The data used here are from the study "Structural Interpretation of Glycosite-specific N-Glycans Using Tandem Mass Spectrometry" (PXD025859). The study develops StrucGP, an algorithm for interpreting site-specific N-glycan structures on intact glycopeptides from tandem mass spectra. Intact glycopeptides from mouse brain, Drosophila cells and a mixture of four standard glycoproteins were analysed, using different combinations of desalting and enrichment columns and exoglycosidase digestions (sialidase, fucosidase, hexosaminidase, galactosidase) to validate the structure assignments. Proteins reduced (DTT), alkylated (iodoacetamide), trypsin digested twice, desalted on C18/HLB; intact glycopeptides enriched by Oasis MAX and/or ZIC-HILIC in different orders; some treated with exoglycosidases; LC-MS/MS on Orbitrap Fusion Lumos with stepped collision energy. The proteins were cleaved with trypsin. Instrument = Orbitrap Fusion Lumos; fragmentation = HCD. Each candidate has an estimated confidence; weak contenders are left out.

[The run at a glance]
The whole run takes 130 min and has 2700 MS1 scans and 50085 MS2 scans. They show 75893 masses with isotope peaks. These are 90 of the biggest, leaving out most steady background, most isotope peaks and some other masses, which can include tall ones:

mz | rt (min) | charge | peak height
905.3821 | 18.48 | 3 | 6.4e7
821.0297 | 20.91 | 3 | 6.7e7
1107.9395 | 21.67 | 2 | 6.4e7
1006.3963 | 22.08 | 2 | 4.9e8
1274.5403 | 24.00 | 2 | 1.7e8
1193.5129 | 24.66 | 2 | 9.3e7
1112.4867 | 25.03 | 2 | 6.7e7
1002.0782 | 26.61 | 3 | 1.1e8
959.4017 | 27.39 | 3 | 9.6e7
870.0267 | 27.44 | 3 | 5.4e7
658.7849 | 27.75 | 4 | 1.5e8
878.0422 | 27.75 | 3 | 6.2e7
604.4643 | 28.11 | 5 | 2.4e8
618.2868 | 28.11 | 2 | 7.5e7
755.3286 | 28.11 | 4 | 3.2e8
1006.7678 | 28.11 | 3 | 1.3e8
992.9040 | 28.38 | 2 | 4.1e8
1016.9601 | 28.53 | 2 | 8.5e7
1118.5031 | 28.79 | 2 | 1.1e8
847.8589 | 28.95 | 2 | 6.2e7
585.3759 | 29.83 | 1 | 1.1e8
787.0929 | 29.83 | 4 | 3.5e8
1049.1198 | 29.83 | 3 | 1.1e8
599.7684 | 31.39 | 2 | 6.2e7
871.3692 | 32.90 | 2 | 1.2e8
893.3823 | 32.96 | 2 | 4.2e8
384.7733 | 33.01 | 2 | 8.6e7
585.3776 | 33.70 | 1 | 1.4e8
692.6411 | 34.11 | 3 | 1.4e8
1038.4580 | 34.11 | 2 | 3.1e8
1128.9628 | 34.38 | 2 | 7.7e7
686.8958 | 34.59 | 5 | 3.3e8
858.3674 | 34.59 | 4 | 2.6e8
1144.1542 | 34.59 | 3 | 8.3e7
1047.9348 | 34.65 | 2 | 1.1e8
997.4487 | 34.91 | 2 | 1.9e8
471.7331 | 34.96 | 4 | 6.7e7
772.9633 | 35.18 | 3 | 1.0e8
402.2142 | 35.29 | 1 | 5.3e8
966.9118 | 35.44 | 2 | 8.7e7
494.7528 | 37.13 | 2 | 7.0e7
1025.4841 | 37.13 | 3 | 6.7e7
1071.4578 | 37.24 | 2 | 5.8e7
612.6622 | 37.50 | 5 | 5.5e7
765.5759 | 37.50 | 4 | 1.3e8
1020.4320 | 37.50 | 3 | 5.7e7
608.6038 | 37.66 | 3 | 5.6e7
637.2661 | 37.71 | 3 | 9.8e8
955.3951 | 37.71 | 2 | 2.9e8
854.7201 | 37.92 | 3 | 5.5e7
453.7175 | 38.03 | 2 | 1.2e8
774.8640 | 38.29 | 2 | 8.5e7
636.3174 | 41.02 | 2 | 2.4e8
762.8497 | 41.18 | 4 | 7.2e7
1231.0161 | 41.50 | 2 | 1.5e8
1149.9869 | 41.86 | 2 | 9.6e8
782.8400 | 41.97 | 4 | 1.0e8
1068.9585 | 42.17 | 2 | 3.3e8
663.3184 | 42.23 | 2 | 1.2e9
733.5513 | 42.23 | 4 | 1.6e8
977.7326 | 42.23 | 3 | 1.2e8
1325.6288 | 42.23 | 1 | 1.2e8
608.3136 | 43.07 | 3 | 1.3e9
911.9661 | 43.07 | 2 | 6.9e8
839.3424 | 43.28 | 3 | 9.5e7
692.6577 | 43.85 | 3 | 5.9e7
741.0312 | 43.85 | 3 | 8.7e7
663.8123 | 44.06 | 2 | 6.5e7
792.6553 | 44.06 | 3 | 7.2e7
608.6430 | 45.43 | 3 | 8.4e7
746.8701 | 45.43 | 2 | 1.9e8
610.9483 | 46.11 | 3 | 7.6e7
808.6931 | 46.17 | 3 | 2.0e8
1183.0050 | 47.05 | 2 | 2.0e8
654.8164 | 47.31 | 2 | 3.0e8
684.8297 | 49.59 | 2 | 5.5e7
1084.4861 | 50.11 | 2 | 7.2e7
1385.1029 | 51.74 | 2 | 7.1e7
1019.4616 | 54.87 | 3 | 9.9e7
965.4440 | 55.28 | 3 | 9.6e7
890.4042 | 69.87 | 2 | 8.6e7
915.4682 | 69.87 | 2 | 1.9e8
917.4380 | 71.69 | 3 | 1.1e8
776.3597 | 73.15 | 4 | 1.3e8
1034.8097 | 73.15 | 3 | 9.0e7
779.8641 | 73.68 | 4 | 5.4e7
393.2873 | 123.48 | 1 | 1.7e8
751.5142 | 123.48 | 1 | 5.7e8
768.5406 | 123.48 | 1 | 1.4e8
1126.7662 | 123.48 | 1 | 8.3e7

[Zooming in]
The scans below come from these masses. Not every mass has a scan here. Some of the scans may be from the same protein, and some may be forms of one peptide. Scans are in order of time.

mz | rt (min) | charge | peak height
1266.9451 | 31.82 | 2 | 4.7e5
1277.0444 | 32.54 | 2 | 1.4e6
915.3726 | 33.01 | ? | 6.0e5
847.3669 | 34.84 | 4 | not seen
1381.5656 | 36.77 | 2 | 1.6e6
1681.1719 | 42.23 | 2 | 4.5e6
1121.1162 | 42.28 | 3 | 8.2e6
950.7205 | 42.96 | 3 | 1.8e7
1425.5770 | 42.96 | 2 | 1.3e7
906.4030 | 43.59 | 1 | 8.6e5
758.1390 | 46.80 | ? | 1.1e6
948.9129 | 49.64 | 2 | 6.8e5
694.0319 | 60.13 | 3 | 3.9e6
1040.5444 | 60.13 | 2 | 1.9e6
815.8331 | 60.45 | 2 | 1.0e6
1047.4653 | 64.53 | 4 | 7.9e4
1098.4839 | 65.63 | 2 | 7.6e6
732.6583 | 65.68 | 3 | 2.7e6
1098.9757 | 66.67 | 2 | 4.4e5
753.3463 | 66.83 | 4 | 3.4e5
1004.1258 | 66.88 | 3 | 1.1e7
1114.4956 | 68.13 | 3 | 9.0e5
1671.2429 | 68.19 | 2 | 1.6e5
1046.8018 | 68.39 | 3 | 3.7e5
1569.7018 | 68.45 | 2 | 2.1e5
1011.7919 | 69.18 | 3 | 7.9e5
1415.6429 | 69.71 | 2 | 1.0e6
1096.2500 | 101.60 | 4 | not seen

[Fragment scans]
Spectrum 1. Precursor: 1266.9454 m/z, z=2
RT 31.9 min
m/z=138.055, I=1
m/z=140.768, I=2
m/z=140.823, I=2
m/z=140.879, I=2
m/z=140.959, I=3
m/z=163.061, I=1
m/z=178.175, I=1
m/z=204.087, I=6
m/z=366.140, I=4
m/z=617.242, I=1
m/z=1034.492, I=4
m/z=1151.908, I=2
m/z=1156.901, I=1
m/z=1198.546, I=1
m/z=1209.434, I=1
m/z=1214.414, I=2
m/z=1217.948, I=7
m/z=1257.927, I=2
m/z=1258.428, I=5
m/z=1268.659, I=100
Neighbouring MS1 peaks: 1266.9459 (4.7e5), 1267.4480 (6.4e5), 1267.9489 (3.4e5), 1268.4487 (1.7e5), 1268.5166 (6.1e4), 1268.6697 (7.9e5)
Explained peaks:
  1151.908 y20^2+
  617.242 b5
  1156.901 b20^2+
  1214.414 b21^2+
  1217.948 precursor-H3PO4^2+
  1257.927 precursor-H2O^2+
  1258.428 precursor-NH3^2+
Top candidate: DDEKEPEEGEDDRDS[+79.9663]ANGEDDS, probability 50% / other, probability 50%

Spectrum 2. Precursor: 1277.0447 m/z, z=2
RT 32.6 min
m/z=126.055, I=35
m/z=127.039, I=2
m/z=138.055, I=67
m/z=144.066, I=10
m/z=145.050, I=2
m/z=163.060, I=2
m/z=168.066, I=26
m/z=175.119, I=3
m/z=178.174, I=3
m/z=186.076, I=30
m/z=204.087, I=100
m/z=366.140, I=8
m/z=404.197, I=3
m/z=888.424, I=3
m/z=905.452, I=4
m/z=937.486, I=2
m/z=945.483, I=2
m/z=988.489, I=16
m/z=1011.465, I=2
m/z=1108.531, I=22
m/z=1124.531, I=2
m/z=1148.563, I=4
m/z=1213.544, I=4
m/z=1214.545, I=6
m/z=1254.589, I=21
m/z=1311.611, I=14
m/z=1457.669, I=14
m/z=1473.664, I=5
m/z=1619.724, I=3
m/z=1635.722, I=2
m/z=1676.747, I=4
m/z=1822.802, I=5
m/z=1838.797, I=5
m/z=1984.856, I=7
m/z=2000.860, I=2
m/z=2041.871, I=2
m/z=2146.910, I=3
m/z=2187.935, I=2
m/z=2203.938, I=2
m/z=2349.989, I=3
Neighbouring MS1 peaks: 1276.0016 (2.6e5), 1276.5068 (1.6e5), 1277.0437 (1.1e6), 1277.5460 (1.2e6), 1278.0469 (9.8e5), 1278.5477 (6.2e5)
Explained peaks: none
Top candidate: no confident match

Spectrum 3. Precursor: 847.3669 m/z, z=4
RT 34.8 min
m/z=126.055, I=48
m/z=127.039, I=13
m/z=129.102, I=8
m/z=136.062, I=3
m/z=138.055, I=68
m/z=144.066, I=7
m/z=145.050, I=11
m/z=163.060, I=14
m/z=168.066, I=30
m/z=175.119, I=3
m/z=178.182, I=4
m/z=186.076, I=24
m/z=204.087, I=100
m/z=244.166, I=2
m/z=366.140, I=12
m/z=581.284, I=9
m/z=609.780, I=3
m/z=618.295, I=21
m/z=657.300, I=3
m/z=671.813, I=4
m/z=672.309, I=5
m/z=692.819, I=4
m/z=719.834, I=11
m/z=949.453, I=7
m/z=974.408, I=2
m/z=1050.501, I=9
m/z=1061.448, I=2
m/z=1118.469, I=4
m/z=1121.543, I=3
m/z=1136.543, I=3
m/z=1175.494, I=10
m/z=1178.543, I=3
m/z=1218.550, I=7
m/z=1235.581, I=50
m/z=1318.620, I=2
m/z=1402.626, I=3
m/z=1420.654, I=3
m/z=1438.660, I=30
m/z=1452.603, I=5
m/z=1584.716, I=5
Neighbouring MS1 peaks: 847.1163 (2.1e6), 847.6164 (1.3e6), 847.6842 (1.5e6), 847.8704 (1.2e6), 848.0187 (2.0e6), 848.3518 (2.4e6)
Explained peaks:
  175.119 y1
  974.408 y10
  1061.448 y11
  1118.469 y12
  1175.494 y13
  1452.603 y16
Top candidate: S[+79.9663]SGPYGGGGQYFAKPRNQGGYGGSSSSSSYGSGR isolated at M+2, probability 15% / SSGPYGGGGQY[+79.9663]FAKPRNQGGYGGSSSSSSYGSGR isolated at M+2, probability 15% / SSGPY[+79.9663]GGGGQYFAKPRNQGGYGGSSSSSSYGSGR isolated at M+2, probability 15% / SS[+79.9663]GPYGGGGQYFAKPRNQGGYGGSSSSSSYGSGR isolated at M+2, probability 10% / other, probability 45%
Positional isomers that this scan does not fully resolve.

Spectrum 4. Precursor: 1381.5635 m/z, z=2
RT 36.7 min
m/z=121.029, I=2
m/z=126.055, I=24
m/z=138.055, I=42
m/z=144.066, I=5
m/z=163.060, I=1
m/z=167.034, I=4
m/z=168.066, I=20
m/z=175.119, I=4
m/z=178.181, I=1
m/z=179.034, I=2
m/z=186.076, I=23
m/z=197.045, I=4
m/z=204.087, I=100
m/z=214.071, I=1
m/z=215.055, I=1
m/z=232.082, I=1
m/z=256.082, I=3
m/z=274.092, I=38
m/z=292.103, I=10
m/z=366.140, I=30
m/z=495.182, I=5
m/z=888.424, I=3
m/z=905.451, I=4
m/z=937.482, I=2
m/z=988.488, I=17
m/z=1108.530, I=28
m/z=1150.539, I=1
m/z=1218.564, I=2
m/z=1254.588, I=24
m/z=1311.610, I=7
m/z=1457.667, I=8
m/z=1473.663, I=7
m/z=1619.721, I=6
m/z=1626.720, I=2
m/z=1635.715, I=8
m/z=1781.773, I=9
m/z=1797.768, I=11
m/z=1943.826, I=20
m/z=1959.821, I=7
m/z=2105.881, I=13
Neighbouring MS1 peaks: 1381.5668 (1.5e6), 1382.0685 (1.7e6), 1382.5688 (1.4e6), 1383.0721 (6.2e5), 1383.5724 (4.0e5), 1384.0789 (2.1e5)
Explained peaks: none
Top candidate: unidentified

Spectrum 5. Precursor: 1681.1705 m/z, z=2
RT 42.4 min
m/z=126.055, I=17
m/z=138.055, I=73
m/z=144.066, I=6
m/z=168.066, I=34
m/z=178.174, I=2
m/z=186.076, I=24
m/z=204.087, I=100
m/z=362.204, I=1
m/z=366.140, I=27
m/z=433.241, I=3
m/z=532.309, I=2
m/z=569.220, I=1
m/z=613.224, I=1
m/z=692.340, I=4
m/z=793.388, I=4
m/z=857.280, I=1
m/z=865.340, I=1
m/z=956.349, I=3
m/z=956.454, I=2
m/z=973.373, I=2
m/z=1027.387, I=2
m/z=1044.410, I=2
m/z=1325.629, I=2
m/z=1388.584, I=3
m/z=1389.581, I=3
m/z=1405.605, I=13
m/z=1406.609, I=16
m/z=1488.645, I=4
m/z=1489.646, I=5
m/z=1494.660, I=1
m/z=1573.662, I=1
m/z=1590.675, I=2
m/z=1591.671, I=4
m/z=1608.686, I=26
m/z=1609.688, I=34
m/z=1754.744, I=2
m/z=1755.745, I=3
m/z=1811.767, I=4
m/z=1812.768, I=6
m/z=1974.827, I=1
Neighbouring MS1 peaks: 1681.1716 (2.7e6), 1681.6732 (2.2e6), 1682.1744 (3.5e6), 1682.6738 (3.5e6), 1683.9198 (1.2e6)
Explained peaks:
  362.204 y3
  433.241 y4
  532.309 y5
  692.340 y6
  793.388 y7
  956.454 y8
  613.224 b5
  973.373 b8
  1044.410 b9
  857.280 b7-NH3
  956.349 b8-NH3
  1027.387 b9-NH3
  138.055 HexNAc fragment
  144.066 HexNAc fragment
  168.066 HexNAc-2H2O
  186.076 HexNAc-H2O
  204.087 HexNAc
  366.140 HexHexNAc
  1405.605 Y0
  1608.686 Y1
  1754.744 Y1+Fuc
  1811.767 Y2
  1406.609 Y0 M+1
  1609.688 Y1 M+1
  1755.745 Y1+Fuc M+1
  1812.768 Y2 M+1
Top candidate: DYGNYTC[+57.0215]VATNK, glycosylated (about 1956 Da of glycan, composition uncertain), probability 90%

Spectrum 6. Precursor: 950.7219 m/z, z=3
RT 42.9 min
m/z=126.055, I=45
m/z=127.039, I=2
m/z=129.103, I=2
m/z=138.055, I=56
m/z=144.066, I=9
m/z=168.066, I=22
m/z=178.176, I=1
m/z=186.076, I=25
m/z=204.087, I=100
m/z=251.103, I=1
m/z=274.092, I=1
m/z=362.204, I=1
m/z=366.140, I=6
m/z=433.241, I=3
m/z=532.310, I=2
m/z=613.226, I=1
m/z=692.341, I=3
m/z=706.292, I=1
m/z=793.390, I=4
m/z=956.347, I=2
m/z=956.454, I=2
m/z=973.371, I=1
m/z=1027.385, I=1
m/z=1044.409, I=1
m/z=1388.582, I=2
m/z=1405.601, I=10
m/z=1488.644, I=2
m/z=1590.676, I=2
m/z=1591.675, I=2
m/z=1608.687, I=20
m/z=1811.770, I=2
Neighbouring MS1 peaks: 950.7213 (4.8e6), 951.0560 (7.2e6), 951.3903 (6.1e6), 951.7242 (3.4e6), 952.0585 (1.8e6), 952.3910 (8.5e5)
Explained peaks:
  362.204 y3
  433.241 y4
  532.310 y5
  692.341 y6
  793.390 y7
  956.454 y8
  613.226 b5
  973.371 b8
  1044.409 b9
  129.103 y1-H2O
  956.347 b8-NH3
  1027.385 b9-NH3
  251.103 a2
  138.055 HexNAc fragment
  144.066 HexNAc fragment
  168.066 HexNAc-2H2O
  186.076 HexNAc-H2O
  204.087 HexNAc
  366.140 HexHexNAc
  1405.601 Y0
  1608.687 Y1
  1811.770 Y2
Top candidate: DYGNYTC[+57.0215]VATNK plus an N-glycan near 1445 Da; its composition is open, probability 90%

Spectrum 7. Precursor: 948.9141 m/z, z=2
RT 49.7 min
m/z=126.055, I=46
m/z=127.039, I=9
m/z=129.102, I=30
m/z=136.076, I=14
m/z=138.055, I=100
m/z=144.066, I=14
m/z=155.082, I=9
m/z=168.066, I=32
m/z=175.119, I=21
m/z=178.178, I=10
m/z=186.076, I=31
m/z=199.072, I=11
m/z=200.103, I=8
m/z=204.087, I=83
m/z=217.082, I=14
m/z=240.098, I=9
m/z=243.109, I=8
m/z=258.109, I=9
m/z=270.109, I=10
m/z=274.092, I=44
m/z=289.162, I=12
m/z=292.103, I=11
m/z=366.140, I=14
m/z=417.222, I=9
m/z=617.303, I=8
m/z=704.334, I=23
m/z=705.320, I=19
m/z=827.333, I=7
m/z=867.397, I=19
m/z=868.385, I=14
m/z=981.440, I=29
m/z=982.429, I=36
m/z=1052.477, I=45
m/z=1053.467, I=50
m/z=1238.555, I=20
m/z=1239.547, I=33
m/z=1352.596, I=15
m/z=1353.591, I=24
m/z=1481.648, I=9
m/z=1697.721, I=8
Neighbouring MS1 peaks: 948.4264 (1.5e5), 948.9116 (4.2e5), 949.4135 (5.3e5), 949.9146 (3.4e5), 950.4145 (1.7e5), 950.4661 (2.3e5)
Explained peaks:
  175.119 y1
  289.162 y2
  417.222 y3
  617.303 y5
  704.334 y6
  867.397 y7
  982.429 y8
  1053.467 y9
  1239.547 y10
  1353.591 y11
  1481.648 y12
  1697.721 y14
  200.103 b2
  270.109 b3-NH3
  827.333 b7-NH3
  136.076 immonium Y
Top candidate: QASEQNWAN[+0.9840]YSAEQNR, probability 40% / QASEQN[+0.9840]WANYSAEQNR, probability 30% / QASEQ[+0.9840]NWANYSAEQNR, probability 25%
Positional isomers that this scan does not fully resolve.

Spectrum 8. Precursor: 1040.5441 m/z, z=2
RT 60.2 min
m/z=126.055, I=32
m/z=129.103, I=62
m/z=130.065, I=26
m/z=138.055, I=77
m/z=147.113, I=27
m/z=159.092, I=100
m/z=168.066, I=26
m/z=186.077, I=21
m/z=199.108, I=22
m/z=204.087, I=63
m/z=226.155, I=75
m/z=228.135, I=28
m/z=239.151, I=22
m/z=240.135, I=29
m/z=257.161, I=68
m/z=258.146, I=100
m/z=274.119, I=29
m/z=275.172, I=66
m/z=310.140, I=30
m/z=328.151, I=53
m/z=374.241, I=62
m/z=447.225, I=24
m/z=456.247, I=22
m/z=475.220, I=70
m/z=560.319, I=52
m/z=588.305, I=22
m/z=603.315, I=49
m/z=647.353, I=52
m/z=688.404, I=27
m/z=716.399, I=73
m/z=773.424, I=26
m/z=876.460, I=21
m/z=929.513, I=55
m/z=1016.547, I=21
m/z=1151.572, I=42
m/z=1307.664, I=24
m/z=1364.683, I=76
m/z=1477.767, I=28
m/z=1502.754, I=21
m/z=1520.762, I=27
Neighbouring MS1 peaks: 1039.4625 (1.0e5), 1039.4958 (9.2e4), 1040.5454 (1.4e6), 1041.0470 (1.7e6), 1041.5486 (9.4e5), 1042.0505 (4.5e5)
Explained peaks:
  147.113 y1
  275.172 y2
  374.241 y3
  560.319 y4
  647.353 y5
  876.460 y7
  1151.572 y10
  1307.664 y12
  1364.683 y13
  1477.767 y14
  226.155 b2
  456.247 b4
  603.315 b5
  716.399 b6
  773.424 b7
  929.513 b9
  1016.547 b10
  1520.762 b15
  129.103 y1-H2O
  257.161 y2-H2O
  258.146 y2-NH3
  1502.754 b15-H2O
  688.404 a6
  199.108 int PT
  228.135 int VQ
  274.119 int SW
  310.140 int PTE-H2O
  328.151 int PTE
  447.225 int EFIG
  475.220 int PTEF
  588.305 int PTEFI
  159.092 immonium W
Top candidate: KPTEFIGGVSSTTQSWVQK, probability 99%

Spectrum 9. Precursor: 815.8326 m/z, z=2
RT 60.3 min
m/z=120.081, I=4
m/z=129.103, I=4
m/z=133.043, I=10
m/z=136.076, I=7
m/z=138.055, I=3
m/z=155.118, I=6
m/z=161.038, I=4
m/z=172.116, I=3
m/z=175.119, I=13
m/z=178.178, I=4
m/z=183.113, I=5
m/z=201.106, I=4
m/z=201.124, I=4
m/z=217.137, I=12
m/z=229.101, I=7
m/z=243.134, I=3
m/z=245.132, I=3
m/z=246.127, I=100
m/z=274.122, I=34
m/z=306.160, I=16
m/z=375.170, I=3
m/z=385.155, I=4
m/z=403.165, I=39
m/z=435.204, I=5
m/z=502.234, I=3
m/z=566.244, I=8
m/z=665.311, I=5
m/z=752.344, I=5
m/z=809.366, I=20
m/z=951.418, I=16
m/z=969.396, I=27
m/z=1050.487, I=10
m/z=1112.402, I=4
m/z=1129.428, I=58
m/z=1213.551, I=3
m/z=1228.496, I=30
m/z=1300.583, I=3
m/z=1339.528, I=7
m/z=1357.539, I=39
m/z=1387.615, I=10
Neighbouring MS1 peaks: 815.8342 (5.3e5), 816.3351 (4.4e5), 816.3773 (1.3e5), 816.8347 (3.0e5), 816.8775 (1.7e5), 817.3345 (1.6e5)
Explained peaks:
  175.119 y1
  306.160 y2
  435.204 y3
  566.244 y4
  665.311 y5
  752.344 y6
  809.366 y7
  969.396 y8
  1129.428 y9
  1228.496 y10
  1357.539 y11
  274.122 b2
  403.165 b3
  502.234 b4
  1112.402 y9-NH3
  1339.528 y11-H2O
  385.155 b3-H2O
  133.043 a1
  246.127 a2
  375.170 a3
  243.134 int IE
Top candidate: C[+57.0215]IEVC[+57.0215]C[+57.0215]GSVMEMR, probability 99%
Further peaks fit a co-eluting peptide: MISSYVGENAEFER, charge 2, m/z 816.38; its peaks: b2 245.132, y8 951.418, y9 1050.487, y10 1213.551, y11 1300.583, y12 1387.615

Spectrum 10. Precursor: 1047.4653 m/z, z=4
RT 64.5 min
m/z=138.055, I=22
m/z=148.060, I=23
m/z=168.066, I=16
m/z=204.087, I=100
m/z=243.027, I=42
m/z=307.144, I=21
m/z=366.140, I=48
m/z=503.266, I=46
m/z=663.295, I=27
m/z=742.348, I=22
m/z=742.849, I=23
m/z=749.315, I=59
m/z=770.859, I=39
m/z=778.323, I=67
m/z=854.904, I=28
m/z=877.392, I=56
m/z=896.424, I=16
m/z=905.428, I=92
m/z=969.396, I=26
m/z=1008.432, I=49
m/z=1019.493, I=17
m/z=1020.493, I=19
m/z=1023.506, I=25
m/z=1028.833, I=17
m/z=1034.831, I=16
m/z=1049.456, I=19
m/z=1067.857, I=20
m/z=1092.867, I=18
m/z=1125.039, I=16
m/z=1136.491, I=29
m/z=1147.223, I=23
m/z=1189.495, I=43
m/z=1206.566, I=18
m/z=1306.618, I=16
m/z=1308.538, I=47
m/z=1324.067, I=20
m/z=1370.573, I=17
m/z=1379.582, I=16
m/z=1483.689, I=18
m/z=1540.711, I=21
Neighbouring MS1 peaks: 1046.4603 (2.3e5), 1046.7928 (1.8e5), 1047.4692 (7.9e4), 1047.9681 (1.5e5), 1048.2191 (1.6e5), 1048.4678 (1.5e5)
Explained peaks:
  307.144 y2
  503.266 y4
  663.295 y5
  778.323 y6
  877.392 y7
  1008.432 y8
  1136.491 y10
  1308.538 y12
  1379.582 y13
  1189.495 y25^2+
  1324.067 y28^2+
  1483.689 b13
  742.348 b13^2+
  1540.711 b14
  770.859 b14^2+
  854.904 b16^2+
  905.428 b17^2+
  896.424 b17-H2O^2+
  742.849 b13^2+ M+1
Top candidate: LLPC[+57.0215]LHSAC[+57.0215]SAC[+57.0215]LGPATPAAANNSGDGGSAGDGAMVDC[+57.0215]PVC[+57.0215]K, probability 90%

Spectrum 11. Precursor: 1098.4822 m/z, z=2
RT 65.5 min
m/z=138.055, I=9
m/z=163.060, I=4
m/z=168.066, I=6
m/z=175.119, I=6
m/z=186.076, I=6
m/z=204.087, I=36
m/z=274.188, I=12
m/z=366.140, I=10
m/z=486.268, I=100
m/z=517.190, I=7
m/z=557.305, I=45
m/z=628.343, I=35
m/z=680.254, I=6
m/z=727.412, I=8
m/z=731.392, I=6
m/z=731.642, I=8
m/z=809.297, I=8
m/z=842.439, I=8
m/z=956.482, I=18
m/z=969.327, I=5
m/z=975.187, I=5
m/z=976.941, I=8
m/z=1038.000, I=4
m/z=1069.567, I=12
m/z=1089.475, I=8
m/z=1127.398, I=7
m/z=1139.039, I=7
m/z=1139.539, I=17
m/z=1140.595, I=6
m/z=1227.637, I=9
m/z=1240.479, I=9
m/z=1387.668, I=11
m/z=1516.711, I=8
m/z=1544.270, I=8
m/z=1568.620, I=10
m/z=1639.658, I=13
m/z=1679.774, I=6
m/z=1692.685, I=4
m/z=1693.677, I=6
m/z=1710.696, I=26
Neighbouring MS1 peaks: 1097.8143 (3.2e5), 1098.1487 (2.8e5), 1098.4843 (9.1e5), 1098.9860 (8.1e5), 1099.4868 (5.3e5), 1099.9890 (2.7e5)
Explained peaks:
  175.119 y1
  274.188 y2
  486.268 y4
  557.305 y5
  628.343 y6
  727.412 y7
  842.439 y8
  956.482 y9
  1069.567 y10
  1140.595 y11
  1227.637 y12
  1387.668 y13
  1516.711 y14
  1679.774 y15
  976.941 y18^2+
  517.190 b5
  680.254 b6
  809.297 b7
  969.327 b8
  1127.398 b10
  1240.479 b11
  1568.620 b14
  1639.658 b15
  1710.696 b16
  1692.685 b16-H2O
  1693.677 b16-NH3
  1089.475 precursor-H2O^2+
Top candidate: DQSGEYEC[+57.0215]SALNDVAAPDVR, probability 99%

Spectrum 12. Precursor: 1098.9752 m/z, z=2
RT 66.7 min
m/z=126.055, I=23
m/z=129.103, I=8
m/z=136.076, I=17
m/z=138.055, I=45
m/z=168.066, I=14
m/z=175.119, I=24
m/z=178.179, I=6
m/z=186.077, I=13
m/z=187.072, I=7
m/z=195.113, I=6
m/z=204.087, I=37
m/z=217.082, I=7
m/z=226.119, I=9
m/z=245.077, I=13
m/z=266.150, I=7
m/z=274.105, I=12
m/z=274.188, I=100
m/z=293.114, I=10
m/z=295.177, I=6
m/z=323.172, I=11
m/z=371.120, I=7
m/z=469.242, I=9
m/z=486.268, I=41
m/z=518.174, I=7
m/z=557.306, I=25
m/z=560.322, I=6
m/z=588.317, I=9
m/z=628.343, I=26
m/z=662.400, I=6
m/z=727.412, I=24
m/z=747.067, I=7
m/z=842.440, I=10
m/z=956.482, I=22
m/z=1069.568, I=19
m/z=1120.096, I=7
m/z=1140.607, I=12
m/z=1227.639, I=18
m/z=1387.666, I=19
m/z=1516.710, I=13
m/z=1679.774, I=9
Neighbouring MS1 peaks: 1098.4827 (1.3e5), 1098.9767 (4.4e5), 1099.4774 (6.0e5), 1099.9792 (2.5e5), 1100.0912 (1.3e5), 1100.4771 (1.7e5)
Compared with scan 11, this peptide measures about 0.99 Da heavier. The peaks in common include scan 11's y8, y9, y10, y11, y12, y13, y14 and y15. Shifted by that mass: scan 11's b5 to 518.174.
Explained peaks:
  175.119 y1
  274.188 y2
  486.268 y4
  557.306 y5
  628.343 y6
  727.412 y7
  842.440 y8
  956.482 y9
  1069.568 y10
  1140.607 y11
  1227.639 y12
  1387.666 y13
  1516.710 y14
  1679.774 y15
  245.077 b2
  518.174 b5
  469.242 y4-NH3
  371.120 b4-H2O
  217.082 a2
  187.072 int GE
  274.105 int Q[+0.9840]SG
  293.114 int EY
  136.076 immonium Y
Top candidate: DQ[+0.9840]SGEYEC[+57.0215]SALNDVAAPDVR, probability 98%

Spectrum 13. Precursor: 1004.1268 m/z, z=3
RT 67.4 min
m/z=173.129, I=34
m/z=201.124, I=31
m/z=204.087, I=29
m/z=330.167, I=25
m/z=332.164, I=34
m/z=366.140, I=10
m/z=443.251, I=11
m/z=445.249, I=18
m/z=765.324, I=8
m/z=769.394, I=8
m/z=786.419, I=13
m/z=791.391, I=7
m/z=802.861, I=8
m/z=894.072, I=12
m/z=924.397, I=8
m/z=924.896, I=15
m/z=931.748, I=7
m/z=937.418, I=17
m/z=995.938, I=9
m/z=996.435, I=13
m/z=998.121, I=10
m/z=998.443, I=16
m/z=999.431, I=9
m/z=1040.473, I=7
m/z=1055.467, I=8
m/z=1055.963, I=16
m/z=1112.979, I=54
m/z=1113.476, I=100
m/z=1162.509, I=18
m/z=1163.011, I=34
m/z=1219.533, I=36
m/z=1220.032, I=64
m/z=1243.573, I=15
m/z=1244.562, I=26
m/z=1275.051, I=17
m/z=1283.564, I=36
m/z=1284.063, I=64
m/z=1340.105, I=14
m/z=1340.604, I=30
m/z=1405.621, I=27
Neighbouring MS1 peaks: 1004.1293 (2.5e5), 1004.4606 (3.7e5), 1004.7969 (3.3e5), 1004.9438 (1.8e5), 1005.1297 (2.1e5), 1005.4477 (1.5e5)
Explained peaks:
  924.397 y16^2+
  1055.467 y18^2+
  1112.979 y19^2+
  1162.509 y20^2+
  1219.533 y21^2+
  1283.564 y22^2+
  1340.105 y23^2+
  1405.621 y24^2+
  937.418 y24^3+
  201.124 b2
  332.164 b3
  445.249 b4
  786.419 b7
  1275.051 y22-NH3^2+
  769.394 b7-NH3
  173.129 a2
  998.121 precursor-H2O^3+
  998.443 precursor-NH3^3+
  924.896 y16^2+ M+1
  1055.963 y18^2+ M+1
  1113.476 y19^2+ M+1
  1163.011 y20^2+ M+1
  1220.032 y21^2+ M+1
  1284.063 y22^2+ M+1
  1340.604 y23^2+ M+1
Top candidate: SIMIQNVDVYDEGPYTC[+57.0215]SVQTDNHPK, probability 90%

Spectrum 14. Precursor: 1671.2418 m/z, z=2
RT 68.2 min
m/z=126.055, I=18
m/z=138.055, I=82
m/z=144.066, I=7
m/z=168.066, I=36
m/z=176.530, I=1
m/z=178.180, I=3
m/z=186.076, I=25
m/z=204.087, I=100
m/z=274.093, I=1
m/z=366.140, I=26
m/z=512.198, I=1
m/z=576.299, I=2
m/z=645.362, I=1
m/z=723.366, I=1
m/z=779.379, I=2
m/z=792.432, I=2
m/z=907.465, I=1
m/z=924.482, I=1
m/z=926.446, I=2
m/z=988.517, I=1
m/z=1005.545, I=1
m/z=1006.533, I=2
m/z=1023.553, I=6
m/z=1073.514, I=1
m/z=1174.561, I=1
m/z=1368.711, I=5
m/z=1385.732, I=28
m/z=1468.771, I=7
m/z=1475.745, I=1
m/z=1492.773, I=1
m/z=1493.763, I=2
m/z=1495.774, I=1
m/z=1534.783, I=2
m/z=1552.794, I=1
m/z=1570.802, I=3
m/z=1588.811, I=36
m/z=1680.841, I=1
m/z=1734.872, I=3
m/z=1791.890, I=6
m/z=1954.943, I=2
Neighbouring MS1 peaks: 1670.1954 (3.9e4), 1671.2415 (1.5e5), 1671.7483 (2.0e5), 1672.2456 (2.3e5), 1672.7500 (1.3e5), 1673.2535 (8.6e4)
Explained peaks:
  576.299 y5
  723.366 y6
  924.482 b8
  1023.553 b9
  645.362 b6-H2O
  792.432 b7-H2O
  907.465 b8-NH3
  1005.545 b9-H2O
  1006.533 b9-NH3
  138.055 HexNAc fragment
  144.066 HexNAc fragment
  168.066 HexNAc-2H2O
  186.076 HexNAc-H2O
  204.087 HexNAc
  366.140 HexHexNAc
  512.198 HexHexNAcFuc
  1385.732 Y0
  1588.811 Y1
  1734.872 Y1+Fuc
  1791.890 Y2
Top candidate: LSTLTFFNVSEK plus an N-glycan near 1956 Da; its composition is open, probability 90%

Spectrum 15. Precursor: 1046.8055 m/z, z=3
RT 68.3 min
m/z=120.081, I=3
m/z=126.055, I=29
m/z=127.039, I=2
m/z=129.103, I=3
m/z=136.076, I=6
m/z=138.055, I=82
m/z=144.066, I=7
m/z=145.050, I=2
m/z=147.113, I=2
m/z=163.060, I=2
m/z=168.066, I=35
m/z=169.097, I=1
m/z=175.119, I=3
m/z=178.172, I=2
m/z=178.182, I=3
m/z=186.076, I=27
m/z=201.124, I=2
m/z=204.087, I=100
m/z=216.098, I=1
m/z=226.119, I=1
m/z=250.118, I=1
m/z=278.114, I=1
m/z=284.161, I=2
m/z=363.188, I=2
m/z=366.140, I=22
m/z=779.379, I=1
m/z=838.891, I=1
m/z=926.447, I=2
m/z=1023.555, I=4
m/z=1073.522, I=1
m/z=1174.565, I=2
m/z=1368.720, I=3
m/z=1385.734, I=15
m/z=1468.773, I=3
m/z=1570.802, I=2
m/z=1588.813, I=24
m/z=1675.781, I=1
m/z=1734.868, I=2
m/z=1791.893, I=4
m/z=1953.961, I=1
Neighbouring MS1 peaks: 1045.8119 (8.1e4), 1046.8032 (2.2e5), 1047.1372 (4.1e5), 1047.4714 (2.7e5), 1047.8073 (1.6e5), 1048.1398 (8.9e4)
Explained peaks:
  147.113 y1
  363.188 y3
  201.124 b2
  1023.555 b9
  129.103 y1-H2O
  284.161 b3-H2O
  138.055 HexNAc fragment
  144.066 HexNAc fragment
  168.066 HexNAc-2H2O
  186.076 HexNAc-H2O
  204.087 HexNAc
  366.140 HexHexNAc
  1385.734 Y0
  1588.813 Y1
  1734.868 Y1+Fuc
  1791.893 Y2
  1953.961 Y3
  120.081 immonium F
Top candidate: LSTLTFFNVSEK carrying about 1753 Da of N-glycan of unsettled composition, probability 90%

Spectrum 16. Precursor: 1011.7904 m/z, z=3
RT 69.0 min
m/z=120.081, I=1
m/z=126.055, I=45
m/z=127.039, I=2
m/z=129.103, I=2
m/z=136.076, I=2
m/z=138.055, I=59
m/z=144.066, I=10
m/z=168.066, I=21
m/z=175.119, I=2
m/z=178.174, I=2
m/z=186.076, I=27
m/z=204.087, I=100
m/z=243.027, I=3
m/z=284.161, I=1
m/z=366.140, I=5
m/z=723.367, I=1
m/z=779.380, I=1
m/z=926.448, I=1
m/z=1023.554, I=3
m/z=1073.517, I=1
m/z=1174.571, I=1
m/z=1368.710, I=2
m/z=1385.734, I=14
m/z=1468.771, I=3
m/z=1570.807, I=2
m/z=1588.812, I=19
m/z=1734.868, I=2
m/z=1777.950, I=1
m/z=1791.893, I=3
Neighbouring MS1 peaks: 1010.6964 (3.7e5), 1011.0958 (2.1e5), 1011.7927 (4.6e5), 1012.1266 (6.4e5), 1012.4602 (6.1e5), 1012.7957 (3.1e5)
Explained peaks: none
Top candidate: unassigned

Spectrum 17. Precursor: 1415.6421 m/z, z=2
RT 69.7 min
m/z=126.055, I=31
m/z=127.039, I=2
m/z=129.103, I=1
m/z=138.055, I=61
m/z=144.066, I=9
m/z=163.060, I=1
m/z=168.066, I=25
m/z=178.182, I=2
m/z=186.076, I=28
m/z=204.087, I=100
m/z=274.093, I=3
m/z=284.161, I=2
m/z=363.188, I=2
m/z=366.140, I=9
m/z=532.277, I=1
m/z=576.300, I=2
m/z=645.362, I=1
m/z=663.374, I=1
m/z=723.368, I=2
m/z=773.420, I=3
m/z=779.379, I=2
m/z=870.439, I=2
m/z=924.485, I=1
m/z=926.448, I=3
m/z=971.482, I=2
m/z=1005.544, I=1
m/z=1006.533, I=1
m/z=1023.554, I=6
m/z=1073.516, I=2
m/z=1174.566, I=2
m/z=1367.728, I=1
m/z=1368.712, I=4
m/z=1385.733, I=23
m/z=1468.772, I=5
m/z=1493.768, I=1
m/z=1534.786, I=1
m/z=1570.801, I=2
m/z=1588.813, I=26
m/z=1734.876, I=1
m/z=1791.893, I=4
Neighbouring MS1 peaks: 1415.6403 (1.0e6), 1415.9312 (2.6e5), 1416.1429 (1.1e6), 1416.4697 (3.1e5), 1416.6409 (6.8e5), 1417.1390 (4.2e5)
Explained peaks:
  363.188 y3
  576.300 y5
  723.368 y6
  870.439 y7
  971.482 y8
  663.374 b6
  924.485 b8
  1023.554 b9
  129.103 y1-H2O
  284.161 b3-H2O
  645.362 b6-H2O
  1005.544 b9-H2O
  1006.533 b9-NH3
  138.055 HexNAc fragment
  144.066 HexNAc fragment
  168.066 HexNAc-2H2O
  186.076 HexNAc-H2O
  204.087 HexNAc
  366.140 HexHexNAc
  1385.733 Y0
  1588.813 Y1
  1734.876 Y1+Fuc
  1791.893 Y2
Top candidate: LSTLTFFN[+1444.5339]VSEK, probability 90%

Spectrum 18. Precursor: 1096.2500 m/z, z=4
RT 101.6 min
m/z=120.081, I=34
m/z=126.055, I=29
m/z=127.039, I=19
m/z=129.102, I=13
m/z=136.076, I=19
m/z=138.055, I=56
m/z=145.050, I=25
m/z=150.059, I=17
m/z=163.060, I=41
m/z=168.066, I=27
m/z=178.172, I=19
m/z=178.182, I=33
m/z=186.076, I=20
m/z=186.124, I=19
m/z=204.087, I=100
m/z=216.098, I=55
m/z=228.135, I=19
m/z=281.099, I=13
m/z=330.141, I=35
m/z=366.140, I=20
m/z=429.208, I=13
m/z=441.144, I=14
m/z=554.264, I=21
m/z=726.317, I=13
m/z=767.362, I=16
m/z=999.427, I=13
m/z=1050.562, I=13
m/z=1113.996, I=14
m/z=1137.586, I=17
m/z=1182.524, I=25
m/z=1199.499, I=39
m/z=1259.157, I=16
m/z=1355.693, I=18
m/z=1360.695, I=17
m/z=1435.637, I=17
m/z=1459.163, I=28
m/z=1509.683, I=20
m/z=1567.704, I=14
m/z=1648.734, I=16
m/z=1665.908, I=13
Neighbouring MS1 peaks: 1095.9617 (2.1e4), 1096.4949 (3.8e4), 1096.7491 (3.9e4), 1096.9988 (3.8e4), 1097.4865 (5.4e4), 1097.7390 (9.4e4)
Explained peaks: none
Top candidate: no peptide assigned

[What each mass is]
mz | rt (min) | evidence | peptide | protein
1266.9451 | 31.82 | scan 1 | DDEKEPEEGEDDRDS[+79.9663]ANGEDDS (only a guess) | Hnrnpc, if the peptide is right
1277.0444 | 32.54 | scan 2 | unknown | -
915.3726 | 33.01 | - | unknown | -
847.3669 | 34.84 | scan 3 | S[+79.9663]SGPYGGGGQYFAKPRNQGGYGGSSSSSSYGSGR isolated at M+2 (only a guess) | Hnrnpa1, if the peptide is right
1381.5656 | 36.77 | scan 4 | unknown | -
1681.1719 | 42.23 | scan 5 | DYGNYTC[+57.0215]VATNK, glycosylated (about 1956 Da of glycan, composition uncertain) | OPCML
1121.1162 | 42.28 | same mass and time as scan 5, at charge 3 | DYGNYTC[+57.0215]VATNK plus an N-glycan near 1956 Da; its composition is open | OPCML
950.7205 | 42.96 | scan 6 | DYGNYTC[+57.0215]VATNK, glycosylated (about 1445 Da of glycan, composition uncertain) | OPCML
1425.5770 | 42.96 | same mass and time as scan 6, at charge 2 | DYGNYTC[+57.0215]VATNK, glycosylated (about 1445 Da of glycan, composition uncertain) | OPCML
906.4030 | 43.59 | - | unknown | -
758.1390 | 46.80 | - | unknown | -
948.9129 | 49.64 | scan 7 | QASEQNWAN[+0.9840]YSAEQNR (site uncertain) | Gja1
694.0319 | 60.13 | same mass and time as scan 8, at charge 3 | KPTEFIGGVSSTTQSWVQK | Epb41l3
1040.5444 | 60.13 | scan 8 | KPTEFIGGVSSTTQSWVQK | Epb41l3
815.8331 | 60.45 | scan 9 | C[+57.0215]IEVC[+57.0215]C[+57.0215]GSVMEMR | Atp1a1
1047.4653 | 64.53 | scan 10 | LLPC[+57.0215]LHSAC[+57.0215]SAC[+57.0215]LGPATPAAANNSGDGGSAGDGAMVDC[+57.0215]PVC[+57.0215]K | -
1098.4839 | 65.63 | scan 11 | DQSGEYEC[+57.0215]SALNDVAAPDVR | OPCML
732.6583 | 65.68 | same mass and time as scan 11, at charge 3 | DQSGEYEC[+57.0215]SALNDVAAPDVR | OPCML
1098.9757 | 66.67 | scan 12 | DQ[+0.9840]SGEYEC[+57.0215]SALNDVAAPDVR | OPCML
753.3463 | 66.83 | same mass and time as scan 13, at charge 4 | SIMIQNVDVYDEGPYTC[+57.0215]SVQTDNHPK | OPCML
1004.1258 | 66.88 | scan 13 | SIMIQNVDVYDEGPYTC[+57.0215]SVQTDNHPK | OPCML
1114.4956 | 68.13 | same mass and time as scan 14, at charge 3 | LSTLTFFNVSEK plus an N-glycan near 1956 Da; its composition is open | OPCML
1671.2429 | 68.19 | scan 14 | LSTLTFFNVSEK with an N-glycan of about 1956 Da, composition not settled | OPCML
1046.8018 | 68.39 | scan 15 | LSTLTFFNVSEK carrying about 1753 Da of N-glycan of unsettled composition | OPCML
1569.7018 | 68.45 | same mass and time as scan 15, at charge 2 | LSTLTFFNVSEK with an N-glycan of about 1753 Da, composition not settled | OPCML
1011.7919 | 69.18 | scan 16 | unknown | -
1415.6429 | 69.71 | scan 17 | LSTLTFFN[+1444.5339]VSEK | OPCML
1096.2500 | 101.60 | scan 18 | unknown | -

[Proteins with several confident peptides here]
- Scans 5, 6, 11, 12, 13, 14, 15 and 17: 4 peptides of Opioid-binding protein/cell adhesion molecule (OPCML, P11834, Bos taurus). These scans cover residues 99-124, 195-214 and 278-301 of its 345 residues.